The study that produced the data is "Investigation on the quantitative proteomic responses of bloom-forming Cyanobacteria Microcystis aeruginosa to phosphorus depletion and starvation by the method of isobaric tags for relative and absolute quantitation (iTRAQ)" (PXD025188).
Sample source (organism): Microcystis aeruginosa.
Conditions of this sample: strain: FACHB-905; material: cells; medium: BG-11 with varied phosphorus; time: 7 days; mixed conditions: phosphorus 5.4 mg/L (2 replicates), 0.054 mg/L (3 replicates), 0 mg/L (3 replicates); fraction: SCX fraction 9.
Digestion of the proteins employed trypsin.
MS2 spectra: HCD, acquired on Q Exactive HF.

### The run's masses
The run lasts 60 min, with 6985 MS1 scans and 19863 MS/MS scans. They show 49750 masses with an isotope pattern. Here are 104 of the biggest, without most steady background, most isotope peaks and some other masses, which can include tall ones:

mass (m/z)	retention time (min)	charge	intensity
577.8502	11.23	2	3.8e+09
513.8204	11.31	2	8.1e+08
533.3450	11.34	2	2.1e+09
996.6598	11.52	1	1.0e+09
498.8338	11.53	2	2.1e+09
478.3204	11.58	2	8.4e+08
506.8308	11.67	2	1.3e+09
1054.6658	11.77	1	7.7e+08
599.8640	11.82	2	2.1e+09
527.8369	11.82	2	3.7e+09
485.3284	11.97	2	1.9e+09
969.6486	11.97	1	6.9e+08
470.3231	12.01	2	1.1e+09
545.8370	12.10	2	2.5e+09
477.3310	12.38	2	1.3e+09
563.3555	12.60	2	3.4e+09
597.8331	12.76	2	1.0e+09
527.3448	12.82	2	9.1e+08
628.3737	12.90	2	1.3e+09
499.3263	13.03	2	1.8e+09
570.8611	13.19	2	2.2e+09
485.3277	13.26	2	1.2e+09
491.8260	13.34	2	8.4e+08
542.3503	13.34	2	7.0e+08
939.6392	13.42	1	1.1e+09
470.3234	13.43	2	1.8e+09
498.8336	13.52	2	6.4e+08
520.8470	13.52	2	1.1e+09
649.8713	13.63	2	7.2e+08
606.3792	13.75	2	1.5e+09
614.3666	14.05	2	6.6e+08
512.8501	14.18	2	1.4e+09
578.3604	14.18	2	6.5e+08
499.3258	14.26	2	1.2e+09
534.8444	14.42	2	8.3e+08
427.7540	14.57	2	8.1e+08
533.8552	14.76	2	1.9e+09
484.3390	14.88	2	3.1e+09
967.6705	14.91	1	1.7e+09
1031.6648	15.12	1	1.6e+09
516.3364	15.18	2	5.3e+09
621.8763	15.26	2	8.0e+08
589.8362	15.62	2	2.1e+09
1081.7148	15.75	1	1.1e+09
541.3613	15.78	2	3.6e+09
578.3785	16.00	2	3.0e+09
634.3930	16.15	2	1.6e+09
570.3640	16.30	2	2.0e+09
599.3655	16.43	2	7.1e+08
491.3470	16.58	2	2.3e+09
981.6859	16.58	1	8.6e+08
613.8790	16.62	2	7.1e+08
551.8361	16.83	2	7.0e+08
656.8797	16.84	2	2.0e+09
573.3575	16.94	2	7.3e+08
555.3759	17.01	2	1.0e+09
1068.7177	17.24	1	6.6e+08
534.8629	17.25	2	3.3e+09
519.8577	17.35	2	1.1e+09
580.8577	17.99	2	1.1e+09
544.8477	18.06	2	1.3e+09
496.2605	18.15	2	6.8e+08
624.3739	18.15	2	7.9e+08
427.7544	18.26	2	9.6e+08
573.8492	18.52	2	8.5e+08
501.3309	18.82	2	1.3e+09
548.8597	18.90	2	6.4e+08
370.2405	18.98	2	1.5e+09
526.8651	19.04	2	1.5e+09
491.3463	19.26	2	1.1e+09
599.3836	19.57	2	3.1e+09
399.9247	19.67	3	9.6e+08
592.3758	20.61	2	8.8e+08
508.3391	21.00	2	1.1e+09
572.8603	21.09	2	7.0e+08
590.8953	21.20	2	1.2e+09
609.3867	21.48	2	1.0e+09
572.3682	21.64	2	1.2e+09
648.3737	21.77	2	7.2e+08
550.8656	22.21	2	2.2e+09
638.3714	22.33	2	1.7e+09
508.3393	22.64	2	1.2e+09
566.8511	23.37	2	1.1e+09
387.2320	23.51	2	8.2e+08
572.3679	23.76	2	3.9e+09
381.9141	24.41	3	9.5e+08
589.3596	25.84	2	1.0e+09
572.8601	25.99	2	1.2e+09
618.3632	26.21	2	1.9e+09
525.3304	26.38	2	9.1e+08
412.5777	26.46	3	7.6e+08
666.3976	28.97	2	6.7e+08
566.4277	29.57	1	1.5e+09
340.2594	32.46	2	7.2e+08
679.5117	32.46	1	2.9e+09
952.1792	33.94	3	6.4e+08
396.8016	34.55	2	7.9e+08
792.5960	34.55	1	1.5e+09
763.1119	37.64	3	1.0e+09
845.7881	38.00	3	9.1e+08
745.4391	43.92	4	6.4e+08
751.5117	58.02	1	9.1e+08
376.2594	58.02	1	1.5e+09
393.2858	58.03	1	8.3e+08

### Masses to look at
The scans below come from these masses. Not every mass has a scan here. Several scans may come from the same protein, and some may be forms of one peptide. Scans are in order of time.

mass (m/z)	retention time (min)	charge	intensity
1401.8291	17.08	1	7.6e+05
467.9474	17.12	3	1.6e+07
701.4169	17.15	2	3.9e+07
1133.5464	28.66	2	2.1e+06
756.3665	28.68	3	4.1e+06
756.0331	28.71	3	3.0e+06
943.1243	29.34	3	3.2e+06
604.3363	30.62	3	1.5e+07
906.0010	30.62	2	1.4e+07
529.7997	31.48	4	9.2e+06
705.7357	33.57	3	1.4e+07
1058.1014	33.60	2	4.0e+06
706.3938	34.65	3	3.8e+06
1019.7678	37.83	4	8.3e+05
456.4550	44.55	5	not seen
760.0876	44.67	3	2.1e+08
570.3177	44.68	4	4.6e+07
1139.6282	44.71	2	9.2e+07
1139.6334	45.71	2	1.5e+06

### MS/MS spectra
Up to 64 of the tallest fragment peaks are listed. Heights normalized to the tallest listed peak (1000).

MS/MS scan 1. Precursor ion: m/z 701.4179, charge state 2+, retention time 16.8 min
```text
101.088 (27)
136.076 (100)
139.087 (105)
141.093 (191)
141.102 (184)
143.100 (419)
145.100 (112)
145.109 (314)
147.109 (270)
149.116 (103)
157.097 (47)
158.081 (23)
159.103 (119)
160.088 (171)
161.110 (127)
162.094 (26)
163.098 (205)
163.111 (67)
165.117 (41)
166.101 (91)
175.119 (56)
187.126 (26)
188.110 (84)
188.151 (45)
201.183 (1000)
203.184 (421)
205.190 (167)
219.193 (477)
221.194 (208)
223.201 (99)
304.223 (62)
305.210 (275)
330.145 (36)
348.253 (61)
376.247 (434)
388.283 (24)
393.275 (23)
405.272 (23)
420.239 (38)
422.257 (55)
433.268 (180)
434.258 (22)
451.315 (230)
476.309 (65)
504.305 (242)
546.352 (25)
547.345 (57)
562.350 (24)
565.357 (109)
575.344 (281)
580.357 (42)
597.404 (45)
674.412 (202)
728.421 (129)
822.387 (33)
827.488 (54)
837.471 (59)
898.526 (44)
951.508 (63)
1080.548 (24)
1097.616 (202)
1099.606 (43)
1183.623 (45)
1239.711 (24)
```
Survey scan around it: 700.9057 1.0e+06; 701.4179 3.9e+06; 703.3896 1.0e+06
Proposed sequence: (itraq8)-AQAVYNK(itraq8) - firm, 99%
What each peak is: 376.247 [b1], 575.344 [b3], 305.210 [cleaved tag], 504.305 [b2], 451.315 [y1], 674.412 [b4], 728.421 [y3], 565.357 [y2], 136.076 [immonium Y], 476.309 [a2], 951.508 [b6], 348.253 [a1], 837.471 [b5], 547.345 [a3], 827.488 [y4], 898.526 [y5]

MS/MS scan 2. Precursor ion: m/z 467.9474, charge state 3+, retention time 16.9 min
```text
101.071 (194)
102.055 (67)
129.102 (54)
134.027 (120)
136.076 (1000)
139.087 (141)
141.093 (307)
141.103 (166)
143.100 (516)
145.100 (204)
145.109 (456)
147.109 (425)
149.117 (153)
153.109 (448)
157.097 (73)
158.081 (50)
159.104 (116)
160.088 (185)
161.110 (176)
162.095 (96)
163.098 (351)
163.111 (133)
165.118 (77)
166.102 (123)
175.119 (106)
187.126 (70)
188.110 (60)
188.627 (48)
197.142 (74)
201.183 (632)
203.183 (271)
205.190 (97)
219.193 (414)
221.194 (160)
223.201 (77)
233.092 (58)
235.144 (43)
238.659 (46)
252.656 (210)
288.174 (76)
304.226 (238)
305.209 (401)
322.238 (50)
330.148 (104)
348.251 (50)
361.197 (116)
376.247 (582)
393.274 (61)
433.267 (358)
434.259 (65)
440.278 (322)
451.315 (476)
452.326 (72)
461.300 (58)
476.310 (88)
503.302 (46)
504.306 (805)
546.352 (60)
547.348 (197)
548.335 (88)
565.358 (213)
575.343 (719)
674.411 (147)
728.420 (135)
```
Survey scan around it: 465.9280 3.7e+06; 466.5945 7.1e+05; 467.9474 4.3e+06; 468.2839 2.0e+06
Same neutral mass as scan 1, in a different charge state and at about the same time. The peaks in common include scan 1's b1, b2, b3, b4, y1, y2 and y3.
Proposed sequence: (itraq8)-AQAVYNK(itraq8) - firm, 99%
What each peak is: 136.076 [immonium Y], 504.306 [b2], 575.343 [b3], 376.247 [b1], 451.315 [y1], 305.209 [cleaved tag], 565.358 [y2], 547.348 [a3], 101.071 [immonium Q], 674.411 [b4], 728.420 [y3], 476.310 [a2], 548.335 [y2-NH3], 348.251 [a1]

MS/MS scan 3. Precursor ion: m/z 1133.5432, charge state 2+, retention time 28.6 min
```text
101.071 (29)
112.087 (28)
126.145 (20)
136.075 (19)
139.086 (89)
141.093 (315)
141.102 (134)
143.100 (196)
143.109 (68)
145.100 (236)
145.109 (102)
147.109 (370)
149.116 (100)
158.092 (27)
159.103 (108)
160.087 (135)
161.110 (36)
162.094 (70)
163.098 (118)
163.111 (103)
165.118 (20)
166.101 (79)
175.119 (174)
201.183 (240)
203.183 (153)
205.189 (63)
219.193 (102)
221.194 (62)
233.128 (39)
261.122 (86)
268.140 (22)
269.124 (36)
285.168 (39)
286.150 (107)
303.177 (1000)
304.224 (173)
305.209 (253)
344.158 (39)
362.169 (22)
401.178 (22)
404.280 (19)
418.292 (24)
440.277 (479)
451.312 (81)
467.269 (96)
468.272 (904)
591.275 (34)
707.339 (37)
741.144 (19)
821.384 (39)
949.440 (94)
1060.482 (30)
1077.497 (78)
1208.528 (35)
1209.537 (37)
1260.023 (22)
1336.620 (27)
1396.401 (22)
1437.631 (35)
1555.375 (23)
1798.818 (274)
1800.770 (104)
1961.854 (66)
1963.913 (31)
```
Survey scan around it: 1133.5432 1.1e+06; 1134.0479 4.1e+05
Proposed sequence: (itraq8)-YPYTTQMQGANFAADQR - firm, 99%
What each peak is: 303.177 [y2], 468.272 [b1], 440.277 [a1], 1798.818 [y16], 305.209 [cleaved tag], 175.119 [y1], 286.150 [y2-NH3], 949.440 [y9], 261.122 [int PY], 1077.497 [y10], 821.384 [y7], 233.128 [int PY-CO], 344.158 [int PYT-H2O], 707.339 [y6], 1209.537 [y11 isotope], 1437.631 [y13], 1208.528 [y11], 591.275 [int PYTTQ], 1963.913 [b15], 1060.482 [y10-NH3], 101.071 [immonium Q], 112.087 [immonium R-NH3], 1336.620 [y12], 158.092 [y1-NH3], 362.169 [int PYT], 401.178 [y3-NH3], 136.075 [immonium Y]

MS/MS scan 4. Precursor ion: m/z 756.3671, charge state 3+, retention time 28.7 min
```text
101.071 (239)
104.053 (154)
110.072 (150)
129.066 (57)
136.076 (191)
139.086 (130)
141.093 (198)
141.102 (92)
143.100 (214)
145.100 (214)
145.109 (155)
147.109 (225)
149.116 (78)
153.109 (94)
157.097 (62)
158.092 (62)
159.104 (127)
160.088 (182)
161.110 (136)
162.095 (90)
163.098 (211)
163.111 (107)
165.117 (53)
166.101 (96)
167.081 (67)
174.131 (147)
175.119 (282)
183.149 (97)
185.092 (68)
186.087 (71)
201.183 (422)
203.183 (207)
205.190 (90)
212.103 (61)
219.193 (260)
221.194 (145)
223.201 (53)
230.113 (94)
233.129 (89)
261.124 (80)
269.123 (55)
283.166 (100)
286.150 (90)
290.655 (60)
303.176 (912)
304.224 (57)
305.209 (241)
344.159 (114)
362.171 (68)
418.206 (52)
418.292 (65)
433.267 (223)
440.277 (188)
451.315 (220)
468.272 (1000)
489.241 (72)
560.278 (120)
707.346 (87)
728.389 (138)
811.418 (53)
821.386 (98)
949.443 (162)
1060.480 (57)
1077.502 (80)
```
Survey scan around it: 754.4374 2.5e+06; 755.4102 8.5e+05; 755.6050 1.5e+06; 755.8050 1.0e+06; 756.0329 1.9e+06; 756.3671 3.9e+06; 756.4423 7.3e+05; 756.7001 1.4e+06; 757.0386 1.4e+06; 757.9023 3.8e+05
Proposed sequence: (itraq8)-YPYTTQMQGANFAADQR picked at isotope +1 - firm, 98%
What each peak is: 468.272 [b1], 303.176 [y2], 175.119 [y1], 305.209 [cleaved tag], 101.071 [immonium Q], 136.076 [immonium Y], 440.277 [a1], 949.443 [y9], 104.053 [immonium M], 728.389 [b3], 560.278 [y5], 344.159 [int PYT-H2O], 821.386 [y7], 286.150 [y2-NH3], 707.346 [y6], 1077.502 [y10], 489.241 [y4], 362.171 [int PYT], 158.092 [y1-NH3], 1060.480 [y10-NH3], 811.418 [b4-H2O], 418.206 [y3]

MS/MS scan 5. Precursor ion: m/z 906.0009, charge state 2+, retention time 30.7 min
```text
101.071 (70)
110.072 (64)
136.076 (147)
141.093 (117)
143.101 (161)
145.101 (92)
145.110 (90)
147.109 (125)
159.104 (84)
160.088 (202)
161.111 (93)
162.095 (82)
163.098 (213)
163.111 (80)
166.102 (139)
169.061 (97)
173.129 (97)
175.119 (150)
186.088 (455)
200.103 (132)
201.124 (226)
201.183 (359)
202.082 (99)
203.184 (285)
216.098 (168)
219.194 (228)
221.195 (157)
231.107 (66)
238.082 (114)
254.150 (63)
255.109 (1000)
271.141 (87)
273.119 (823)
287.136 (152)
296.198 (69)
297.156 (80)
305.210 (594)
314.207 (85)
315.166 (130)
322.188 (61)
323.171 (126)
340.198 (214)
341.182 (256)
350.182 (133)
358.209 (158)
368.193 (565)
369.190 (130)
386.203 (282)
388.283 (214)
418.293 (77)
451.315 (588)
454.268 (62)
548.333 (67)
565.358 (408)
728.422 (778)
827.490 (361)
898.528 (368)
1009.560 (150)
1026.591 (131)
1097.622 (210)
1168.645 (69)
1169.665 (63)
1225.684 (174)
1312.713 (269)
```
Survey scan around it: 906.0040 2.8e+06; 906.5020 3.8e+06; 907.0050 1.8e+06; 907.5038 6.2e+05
Relative to scan 1, this peptide measures about 409.17 Da heavier. The peaks in common include scan 1's y1, y2, y3, y4 and y5.
Proposed sequence: ANSLISGAAQAVYNK(itraq8) - firm, 99%
What each peak is: 255.109 [b3-H2O], 273.119 [b3], 728.422 [y3], 305.210 [cleaved tag], 451.315 [y1], 368.193 [b4-H2O], 186.088 [b2], 565.358 [y2], 898.528 [y5], 827.490 [y4], 386.203 [b4], 1312.713 [y10], 201.124 [int SL], 1097.622 [y7], 1225.684 [y9], 216.098 [int SGA], 358.209 [a4], 287.136 [int SGAA], 1009.560 [y6-NH3], 136.076 [immonium Y], 200.103 [int AQ], 1026.591 [y6], 315.166 [int NSL], 202.082 [int NS], 173.129 [int SL-CO], 169.061 [b2-NH3], 271.141 [int AAQ], 314.207 [int SLI], 297.156 [int NSL-H2O], 101.071 [immonium Q], 296.198 [int SLI-H2O], 1168.645 [y8], 548.333 [y2-NH3]

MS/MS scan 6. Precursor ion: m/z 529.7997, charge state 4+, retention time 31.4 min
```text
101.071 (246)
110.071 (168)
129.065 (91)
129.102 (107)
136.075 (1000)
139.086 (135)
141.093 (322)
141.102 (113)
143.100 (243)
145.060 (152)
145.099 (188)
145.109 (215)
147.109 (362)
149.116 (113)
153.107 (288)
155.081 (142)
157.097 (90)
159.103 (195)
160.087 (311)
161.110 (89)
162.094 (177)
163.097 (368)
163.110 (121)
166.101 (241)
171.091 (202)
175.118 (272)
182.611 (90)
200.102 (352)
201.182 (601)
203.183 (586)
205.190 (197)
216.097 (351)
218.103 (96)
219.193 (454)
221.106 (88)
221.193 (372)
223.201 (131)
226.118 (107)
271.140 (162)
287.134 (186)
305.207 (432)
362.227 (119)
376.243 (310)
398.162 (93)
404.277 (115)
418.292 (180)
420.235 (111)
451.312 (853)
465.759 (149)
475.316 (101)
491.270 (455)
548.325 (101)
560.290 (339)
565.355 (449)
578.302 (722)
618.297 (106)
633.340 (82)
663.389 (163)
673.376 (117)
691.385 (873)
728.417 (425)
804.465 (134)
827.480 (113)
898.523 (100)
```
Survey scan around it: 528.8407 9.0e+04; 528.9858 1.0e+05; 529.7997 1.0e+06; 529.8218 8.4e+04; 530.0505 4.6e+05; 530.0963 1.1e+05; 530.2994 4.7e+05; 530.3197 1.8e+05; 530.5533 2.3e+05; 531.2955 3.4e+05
Relative to scan 5, this peptide measures about 305.18 Da heavier. Recurring here: scan 5's y1, y2, y3, y4 and y5. Moved by the same mass: scan 5's b2 to 491.270, b3 to 578.302, b4 to 691.385.
Proposed sequence: (itraq8)-AN(deam)SLISGAAQAVYNK(itraq8) - firm, 99%
What each peak is: 136.075 [immonium Y], 691.385 [b4], 451.312 [y1], 578.302 [b3], 491.270 [b2], 565.355 [y2], 305.207 [cleaved tag], 728.417 [y3], 200.102 [int GAA], 216.097 [int SGA], 560.290 [b3-H2O], 376.243 [b1], 101.071 [immonium Q], 287.134 [int SGAA], 663.389 [a4], 804.465 [b5], 673.376 [b4-H2O], 827.480 [y4], 548.325 [y2-NH3], 898.523 [y5]

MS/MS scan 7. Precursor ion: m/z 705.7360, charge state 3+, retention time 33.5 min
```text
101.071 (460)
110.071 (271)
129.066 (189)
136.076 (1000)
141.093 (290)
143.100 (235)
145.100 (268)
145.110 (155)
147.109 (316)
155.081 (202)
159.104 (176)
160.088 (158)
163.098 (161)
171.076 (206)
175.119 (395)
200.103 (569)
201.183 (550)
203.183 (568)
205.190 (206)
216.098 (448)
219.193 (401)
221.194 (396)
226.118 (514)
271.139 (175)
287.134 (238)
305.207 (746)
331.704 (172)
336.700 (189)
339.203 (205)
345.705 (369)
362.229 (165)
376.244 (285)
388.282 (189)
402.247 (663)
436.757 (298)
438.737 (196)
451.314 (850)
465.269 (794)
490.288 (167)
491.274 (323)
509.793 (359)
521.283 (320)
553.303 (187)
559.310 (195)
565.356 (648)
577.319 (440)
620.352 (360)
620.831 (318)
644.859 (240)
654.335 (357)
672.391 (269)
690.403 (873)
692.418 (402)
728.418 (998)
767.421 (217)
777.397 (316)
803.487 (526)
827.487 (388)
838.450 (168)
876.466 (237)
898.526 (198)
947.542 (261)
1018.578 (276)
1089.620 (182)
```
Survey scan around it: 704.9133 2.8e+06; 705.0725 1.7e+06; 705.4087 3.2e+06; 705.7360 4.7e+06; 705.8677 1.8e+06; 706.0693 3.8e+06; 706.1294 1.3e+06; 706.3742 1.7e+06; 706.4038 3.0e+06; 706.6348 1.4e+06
Compared with scan 5, this peptide measures about 304.20 Da heavier. Recurring here: that scan's y1, y2, y3, y4 and y5. Shifted by that mass: that scan's b2 to 490.288, b3 to 577.319, b4 to 690.403.
Proposed sequence: (itraq8)-ANSLISGAAQAVYNK(itraq8) - firm, 99%
What each peak is: 136.076 [immonium Y], 728.418 [y3], 690.403 [b4], 451.314 [y1], 565.356 [y2], 200.103 [int GAA], 803.487 [b5], 101.071 [immonium Q], 216.098 [int SGA], 577.319 [b3], 827.487 [y4], 376.244 [b1], 1018.578 [b8], 672.391 [b4-H2O], 947.542 [b7], 287.134 [int SGAA], 898.526 [y5], 559.310 [b3-H2O], 1089.620 [b9], 271.139 [int AAQ], 490.288 [b2]

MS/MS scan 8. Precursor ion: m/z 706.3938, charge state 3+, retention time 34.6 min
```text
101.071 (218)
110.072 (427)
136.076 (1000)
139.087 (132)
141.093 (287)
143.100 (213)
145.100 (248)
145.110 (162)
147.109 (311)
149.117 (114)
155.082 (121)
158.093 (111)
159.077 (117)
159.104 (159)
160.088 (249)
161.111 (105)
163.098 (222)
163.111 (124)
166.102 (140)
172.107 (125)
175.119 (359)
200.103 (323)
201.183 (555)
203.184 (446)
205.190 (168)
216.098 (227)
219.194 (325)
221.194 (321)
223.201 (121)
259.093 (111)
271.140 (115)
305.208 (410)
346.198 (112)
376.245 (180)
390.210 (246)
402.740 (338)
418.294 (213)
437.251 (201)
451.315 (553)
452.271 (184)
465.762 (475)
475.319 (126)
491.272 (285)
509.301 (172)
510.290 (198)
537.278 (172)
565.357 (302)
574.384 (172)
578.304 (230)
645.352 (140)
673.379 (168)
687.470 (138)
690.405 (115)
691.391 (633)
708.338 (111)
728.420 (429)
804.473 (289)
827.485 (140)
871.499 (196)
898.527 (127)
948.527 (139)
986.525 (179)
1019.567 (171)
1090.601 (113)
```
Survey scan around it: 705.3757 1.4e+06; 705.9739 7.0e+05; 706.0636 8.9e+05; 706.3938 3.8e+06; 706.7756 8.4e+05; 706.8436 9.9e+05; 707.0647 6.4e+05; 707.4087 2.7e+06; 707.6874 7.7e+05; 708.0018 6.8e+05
Proposed sequence: (itraq8)-AN(deam)SLISGAAQAVYNK(itraq8) picked at isotope +1 - fair, 75%; else (itraq8)-AN(deam)SLISGAAQ(deam)AVYNK(itraq8) - speculative, 15%
A deamidated peptide is hard to tell from a heavier isotope of the unmodified one.
What each peak is under the best match: 136.076 [immonium Y], 691.391 [b4], 451.315 [y1], 728.420 [y3], 305.208 [cleaved tag], 200.103 [int GAA], 565.357 [y2], 804.473 [b5], 491.272 [b2], 578.304 [b3], 216.098 [int SGA], 101.071 [immonium Q], 376.245 [b1], 1019.567 [b8], 673.379 [b4-H2O], 827.485 [y4], 948.527 [b7], 898.527 [y5], 271.140 [int AAQ], 1090.601 [b9]

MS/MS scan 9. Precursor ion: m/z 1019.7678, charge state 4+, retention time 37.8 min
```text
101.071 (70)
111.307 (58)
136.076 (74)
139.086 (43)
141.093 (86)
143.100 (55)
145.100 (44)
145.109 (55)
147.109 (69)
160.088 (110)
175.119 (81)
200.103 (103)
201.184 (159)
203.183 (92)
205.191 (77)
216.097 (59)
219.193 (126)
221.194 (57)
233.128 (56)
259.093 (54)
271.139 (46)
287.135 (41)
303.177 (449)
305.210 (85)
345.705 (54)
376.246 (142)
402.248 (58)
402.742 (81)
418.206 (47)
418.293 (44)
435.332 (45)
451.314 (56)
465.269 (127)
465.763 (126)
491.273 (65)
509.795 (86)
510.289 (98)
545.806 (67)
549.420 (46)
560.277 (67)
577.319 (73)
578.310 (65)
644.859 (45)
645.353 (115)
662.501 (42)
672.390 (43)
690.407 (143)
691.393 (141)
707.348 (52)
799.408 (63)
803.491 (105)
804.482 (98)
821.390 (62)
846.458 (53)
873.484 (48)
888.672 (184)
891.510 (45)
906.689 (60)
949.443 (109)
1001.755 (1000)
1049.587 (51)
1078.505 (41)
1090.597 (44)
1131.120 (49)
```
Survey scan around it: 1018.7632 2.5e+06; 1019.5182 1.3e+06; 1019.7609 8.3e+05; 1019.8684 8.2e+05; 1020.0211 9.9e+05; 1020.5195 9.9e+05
Proposed sequence: (itraq8)-AN(deam)SLISGAAQAVYNK(itraq8)YPYTTQM(ox)QGANFAADQR picked at isotope +1 - fair, 80%; else (itraq8)-AN(deam)SLISGAAQAVYNK(itraq8)YPYTTQM(ox)Q(deam)GANFAADQR - speculative, 5%
What each peak is under the best match: 303.177 [y2], 376.246 [b1], 691.393 [b4], 949.443 [y9], 200.103 [int GAA], 804.482 [b5], 305.210 [cleaved tag], 175.119 [y1], 136.076 [immonium Y], 101.071 [immonium Q], 560.277 [y5], 578.310 [b3], 491.273 [b2], 821.390 [y7], 216.097 [int SGA], 707.348 [y6], 1049.587 [b15^2], 1131.120 [b16^2], 873.484 [b6-H2O], 418.206 [y3], 271.139 [int AAQ], 891.510 [b6], 1090.597 [b9], 287.135 [int SGAA]

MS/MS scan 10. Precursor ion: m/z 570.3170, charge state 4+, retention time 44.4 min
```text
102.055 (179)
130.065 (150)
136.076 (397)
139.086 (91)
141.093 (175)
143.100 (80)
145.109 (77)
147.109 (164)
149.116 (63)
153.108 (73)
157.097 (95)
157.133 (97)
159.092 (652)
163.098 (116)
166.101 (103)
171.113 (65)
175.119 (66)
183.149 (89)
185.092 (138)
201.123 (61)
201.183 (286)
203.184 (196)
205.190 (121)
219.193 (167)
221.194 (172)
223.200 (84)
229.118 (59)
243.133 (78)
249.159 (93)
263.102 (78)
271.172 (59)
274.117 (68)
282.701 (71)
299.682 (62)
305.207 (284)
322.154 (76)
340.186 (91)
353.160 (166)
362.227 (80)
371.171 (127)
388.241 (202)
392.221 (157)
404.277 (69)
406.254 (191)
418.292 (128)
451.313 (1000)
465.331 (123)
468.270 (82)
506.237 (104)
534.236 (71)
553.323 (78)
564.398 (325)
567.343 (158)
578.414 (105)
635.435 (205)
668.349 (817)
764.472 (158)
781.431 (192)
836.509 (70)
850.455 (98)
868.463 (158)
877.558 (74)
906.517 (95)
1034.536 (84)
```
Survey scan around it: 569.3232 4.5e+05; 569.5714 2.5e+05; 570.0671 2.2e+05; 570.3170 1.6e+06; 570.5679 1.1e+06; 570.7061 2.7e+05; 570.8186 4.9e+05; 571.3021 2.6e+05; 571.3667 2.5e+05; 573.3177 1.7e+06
Proposed sequence: (itraq8)-TFDLSPSWYIEALK(itraq8) - firm, 99%
What each peak is: 451.313 [y1], 668.349 [b3], 159.092 [immonium W], 136.076 [immonium Y], 564.398 [y2], 305.207 [cleaved tag], 635.435 [y3], 781.431 [b4], 406.254 [b1], 102.055 [immonium E], 764.472 [y4], 868.463 [b5], 185.092 [int SP], 850.455 [b5-H2O], 157.097 [int SP-CO], 1034.536 [b7-H2O], 263.102 [int FD], 243.133 [int IE], 553.323 [b2], 877.558 [y5], 282.701 [y2^2], 274.117 [int SW], 201.123 [int LS], 229.118 [int DL]

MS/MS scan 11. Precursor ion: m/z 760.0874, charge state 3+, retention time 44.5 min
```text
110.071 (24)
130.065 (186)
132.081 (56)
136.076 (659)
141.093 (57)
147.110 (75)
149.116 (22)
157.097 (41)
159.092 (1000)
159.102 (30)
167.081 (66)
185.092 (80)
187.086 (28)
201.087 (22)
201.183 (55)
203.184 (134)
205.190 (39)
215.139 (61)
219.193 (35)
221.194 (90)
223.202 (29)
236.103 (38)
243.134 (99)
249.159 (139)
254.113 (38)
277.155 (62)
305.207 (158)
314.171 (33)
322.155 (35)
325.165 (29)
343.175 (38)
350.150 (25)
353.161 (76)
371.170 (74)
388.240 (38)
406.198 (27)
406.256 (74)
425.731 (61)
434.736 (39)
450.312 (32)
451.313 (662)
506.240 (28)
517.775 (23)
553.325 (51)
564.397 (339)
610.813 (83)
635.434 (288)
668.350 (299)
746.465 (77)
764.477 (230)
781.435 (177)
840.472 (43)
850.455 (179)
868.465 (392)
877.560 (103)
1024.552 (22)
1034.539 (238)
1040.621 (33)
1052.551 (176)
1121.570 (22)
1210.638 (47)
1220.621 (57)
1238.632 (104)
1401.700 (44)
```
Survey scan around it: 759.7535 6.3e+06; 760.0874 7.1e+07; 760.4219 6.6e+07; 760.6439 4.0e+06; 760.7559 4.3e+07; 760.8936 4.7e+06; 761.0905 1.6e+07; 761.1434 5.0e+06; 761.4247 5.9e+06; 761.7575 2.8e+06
The same neutral mass as scan 10, in a different charge state and at about the same time. Recurring here: scan 10's b3, b4, b5, y1, y2, y3, y4 and y5.
Proposed sequence: (itraq8)-TFDLSPSWYIEALK(itraq8) - firm, 99%
What each peak is: 159.092 [immonium W], 451.313 [y1], 136.076 [immonium Y], 868.465 [b5], 564.397 [y2], 668.350 [b3], 635.434 [y3], 1034.539 [b7-H2O], 764.477 [y4], 850.455 [b5-H2O], 781.435 [b4], 1052.551 [b7], 249.159 [int YI-CO], 1238.632 [b8], 877.560 [y5], 243.134 [int IE], 185.092 [int SP], 746.465 [y4-H2O], 353.161 [int PSW-H2O], 371.170 [int PSW], 406.256 [b1], 167.081 [int SP-H2O], 277.155 [int YI], 215.139 [int IE-CO], 1220.621 [b8-H2O], 553.325 [b2], 1210.638 [a8], 1401.700 [b9], 840.472 [a5], 157.097 [int SP-CO], 322.155 [int WY-CO], 1040.621 [y6], 314.171 [int IEA], 350.150 [int WY], 1024.552 [a7], 201.087 [int EA]

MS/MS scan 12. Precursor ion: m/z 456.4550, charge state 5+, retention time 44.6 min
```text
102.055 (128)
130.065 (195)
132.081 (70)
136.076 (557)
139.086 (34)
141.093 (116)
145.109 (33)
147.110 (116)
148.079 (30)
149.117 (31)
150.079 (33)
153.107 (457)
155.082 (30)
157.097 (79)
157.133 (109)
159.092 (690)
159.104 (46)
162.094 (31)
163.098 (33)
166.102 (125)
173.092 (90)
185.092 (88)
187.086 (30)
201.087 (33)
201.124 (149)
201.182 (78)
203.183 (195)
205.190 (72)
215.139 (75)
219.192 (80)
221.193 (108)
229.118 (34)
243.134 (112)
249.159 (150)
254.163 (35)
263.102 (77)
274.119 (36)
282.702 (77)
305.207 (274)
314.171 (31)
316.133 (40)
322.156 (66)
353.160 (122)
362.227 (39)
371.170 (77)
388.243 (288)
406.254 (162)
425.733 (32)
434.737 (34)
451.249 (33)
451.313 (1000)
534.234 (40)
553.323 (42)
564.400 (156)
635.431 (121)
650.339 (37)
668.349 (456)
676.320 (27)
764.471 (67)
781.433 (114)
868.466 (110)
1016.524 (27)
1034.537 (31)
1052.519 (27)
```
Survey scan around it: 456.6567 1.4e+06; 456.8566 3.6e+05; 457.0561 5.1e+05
Same neutral mass as scan 10, in a different charge state and at about the same time. Shared peaks include scan 10's b3, b4, b5, y1, y2, y2^2, y3 and y4.
Proposed sequence: (itraq8)-TFDLSPSWYIEALK(itraq8) - firm, 99%
What each peak is: 451.313 [y1], 159.092 [immonium W], 136.076 [immonium Y], 668.349 [b3], 305.207 [cleaved tag], 406.254 [b1], 564.400 [y2], 102.055 [immonium E], 635.431 [y3], 781.433 [b4], 243.134 [int IE], 868.466 [b5], 173.092 [int EA-CO], 185.092 [int SP], 157.097 [int SP-CO], 263.102 [int FD], 282.702 [y2^2], 371.170 [int PSW], 215.139 [int IE-CO], 764.471 [y4], 553.323 [b2], 650.339 [b3-H2O], 229.118 [int DL], 201.087 [int EA], 1034.537 [b7-H2O]

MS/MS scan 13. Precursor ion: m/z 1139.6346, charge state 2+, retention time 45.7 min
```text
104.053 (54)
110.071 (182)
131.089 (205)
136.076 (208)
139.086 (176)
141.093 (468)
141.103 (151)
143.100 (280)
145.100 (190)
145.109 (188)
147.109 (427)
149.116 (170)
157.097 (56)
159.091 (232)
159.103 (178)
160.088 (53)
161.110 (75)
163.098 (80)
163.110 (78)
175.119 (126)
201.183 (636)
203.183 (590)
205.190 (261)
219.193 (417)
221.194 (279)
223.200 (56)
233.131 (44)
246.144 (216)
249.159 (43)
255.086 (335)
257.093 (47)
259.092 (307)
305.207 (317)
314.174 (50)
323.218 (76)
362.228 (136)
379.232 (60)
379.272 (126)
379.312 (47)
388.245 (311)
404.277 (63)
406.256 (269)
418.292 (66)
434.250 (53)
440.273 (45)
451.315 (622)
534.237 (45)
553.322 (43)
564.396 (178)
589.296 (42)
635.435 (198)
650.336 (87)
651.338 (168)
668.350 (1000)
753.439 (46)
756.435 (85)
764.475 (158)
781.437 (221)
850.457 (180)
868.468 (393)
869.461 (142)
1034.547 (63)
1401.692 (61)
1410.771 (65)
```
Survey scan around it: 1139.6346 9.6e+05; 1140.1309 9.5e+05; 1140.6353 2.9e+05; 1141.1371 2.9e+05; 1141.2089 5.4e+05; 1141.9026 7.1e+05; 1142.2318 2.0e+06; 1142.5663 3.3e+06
Same neutral mass as scan 11, at another charge. Shared peaks include scan 11's b3, b4, b5, b9, y1, y2, y3 and y4.
Proposed sequence: (itraq8)-TFDLSPSWYIEALK(itraq8) - firm, 99%
What each peak is: 668.350 [b3], 451.315 [y1], 868.468 [b5], 305.207 [cleaved tag], 406.256 [b1], 159.091 [immonium W], 781.437 [b4], 136.076 [immonium Y], 635.435 [y3], 850.457 [b5-H2O], 564.396 [y2], 764.475 [y4], 650.336 [b3-H2O], 1410.771 [y9], 1034.547 [b7-H2O], 1401.692 [b9], 753.439 [a4], 553.322 [b2]

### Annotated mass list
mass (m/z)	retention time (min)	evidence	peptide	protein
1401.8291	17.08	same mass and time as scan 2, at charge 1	(itraq8)-AQAVYNK(itraq8)	cpcA1
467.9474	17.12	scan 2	(itraq8)-AQAVYNK(itraq8)	cpcA1
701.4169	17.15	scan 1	(itraq8)-AQAVYNK(itraq8)	cpcA1
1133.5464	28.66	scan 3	(itraq8)-YPYTTQMQGANFAADQR	cpcA1
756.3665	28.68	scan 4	(itraq8)-YPYTTQMQGANFAADQR picked at isotope +1	cpcA1
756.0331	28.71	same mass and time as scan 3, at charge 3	(itraq8)-YPYTTQMQGANFAADQR	cpcA1
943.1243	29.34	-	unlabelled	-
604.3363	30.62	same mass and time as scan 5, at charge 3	ANSLISGAAQAVYNK(itraq8)	cpcA1
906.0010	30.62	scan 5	ANSLISGAAQAVYNK(itraq8)	cpcA1
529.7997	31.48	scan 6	(itraq8)-AN(deam)SLISGAAQAVYNK(itraq8)	cpcA1
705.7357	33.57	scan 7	(itraq8)-ANSLISGAAQAVYNK(itraq8)	cpcA1
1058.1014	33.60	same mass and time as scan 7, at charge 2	(itraq8)-ANSLISGAAQAVYNK(itraq8)	cpcA1
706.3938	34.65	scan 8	(itraq8)-AN(deam)SLISGAAQAVYNK(itraq8) picked at isotope +1 (uncertain)	cpcA1
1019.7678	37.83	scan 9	(itraq8)-AN(deam)SLISGAAQAVYNK(itraq8)YPYTTQM(ox)QGANFAADQR picked at isotope +1 (modification uncertain)	cpcA1
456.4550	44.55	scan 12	(itraq8)-TFDLSPSWYIEALK(itraq8)	cpcA1
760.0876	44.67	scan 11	(itraq8)-TFDLSPSWYIEALK(itraq8)	cpcA1
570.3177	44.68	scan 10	(itraq8)-TFDLSPSWYIEALK(itraq8)	cpcA1
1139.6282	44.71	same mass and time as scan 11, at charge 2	(itraq8)-TFDLSPSWYIEALK(itraq8)	cpcA1
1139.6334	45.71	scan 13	(itraq8)-TFDLSPSWYIEALK(itraq8)	cpcA1

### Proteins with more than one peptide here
- Scans 1, 2, 3, 4, 5, 6, 7, 8, 9, 10, 11, 12 and 13: 5 peptides of Phycocyanin alpha subunit (cpcA1, B0JHB6). These scans cover residues 48-79 and 121-134 of its 162 residues.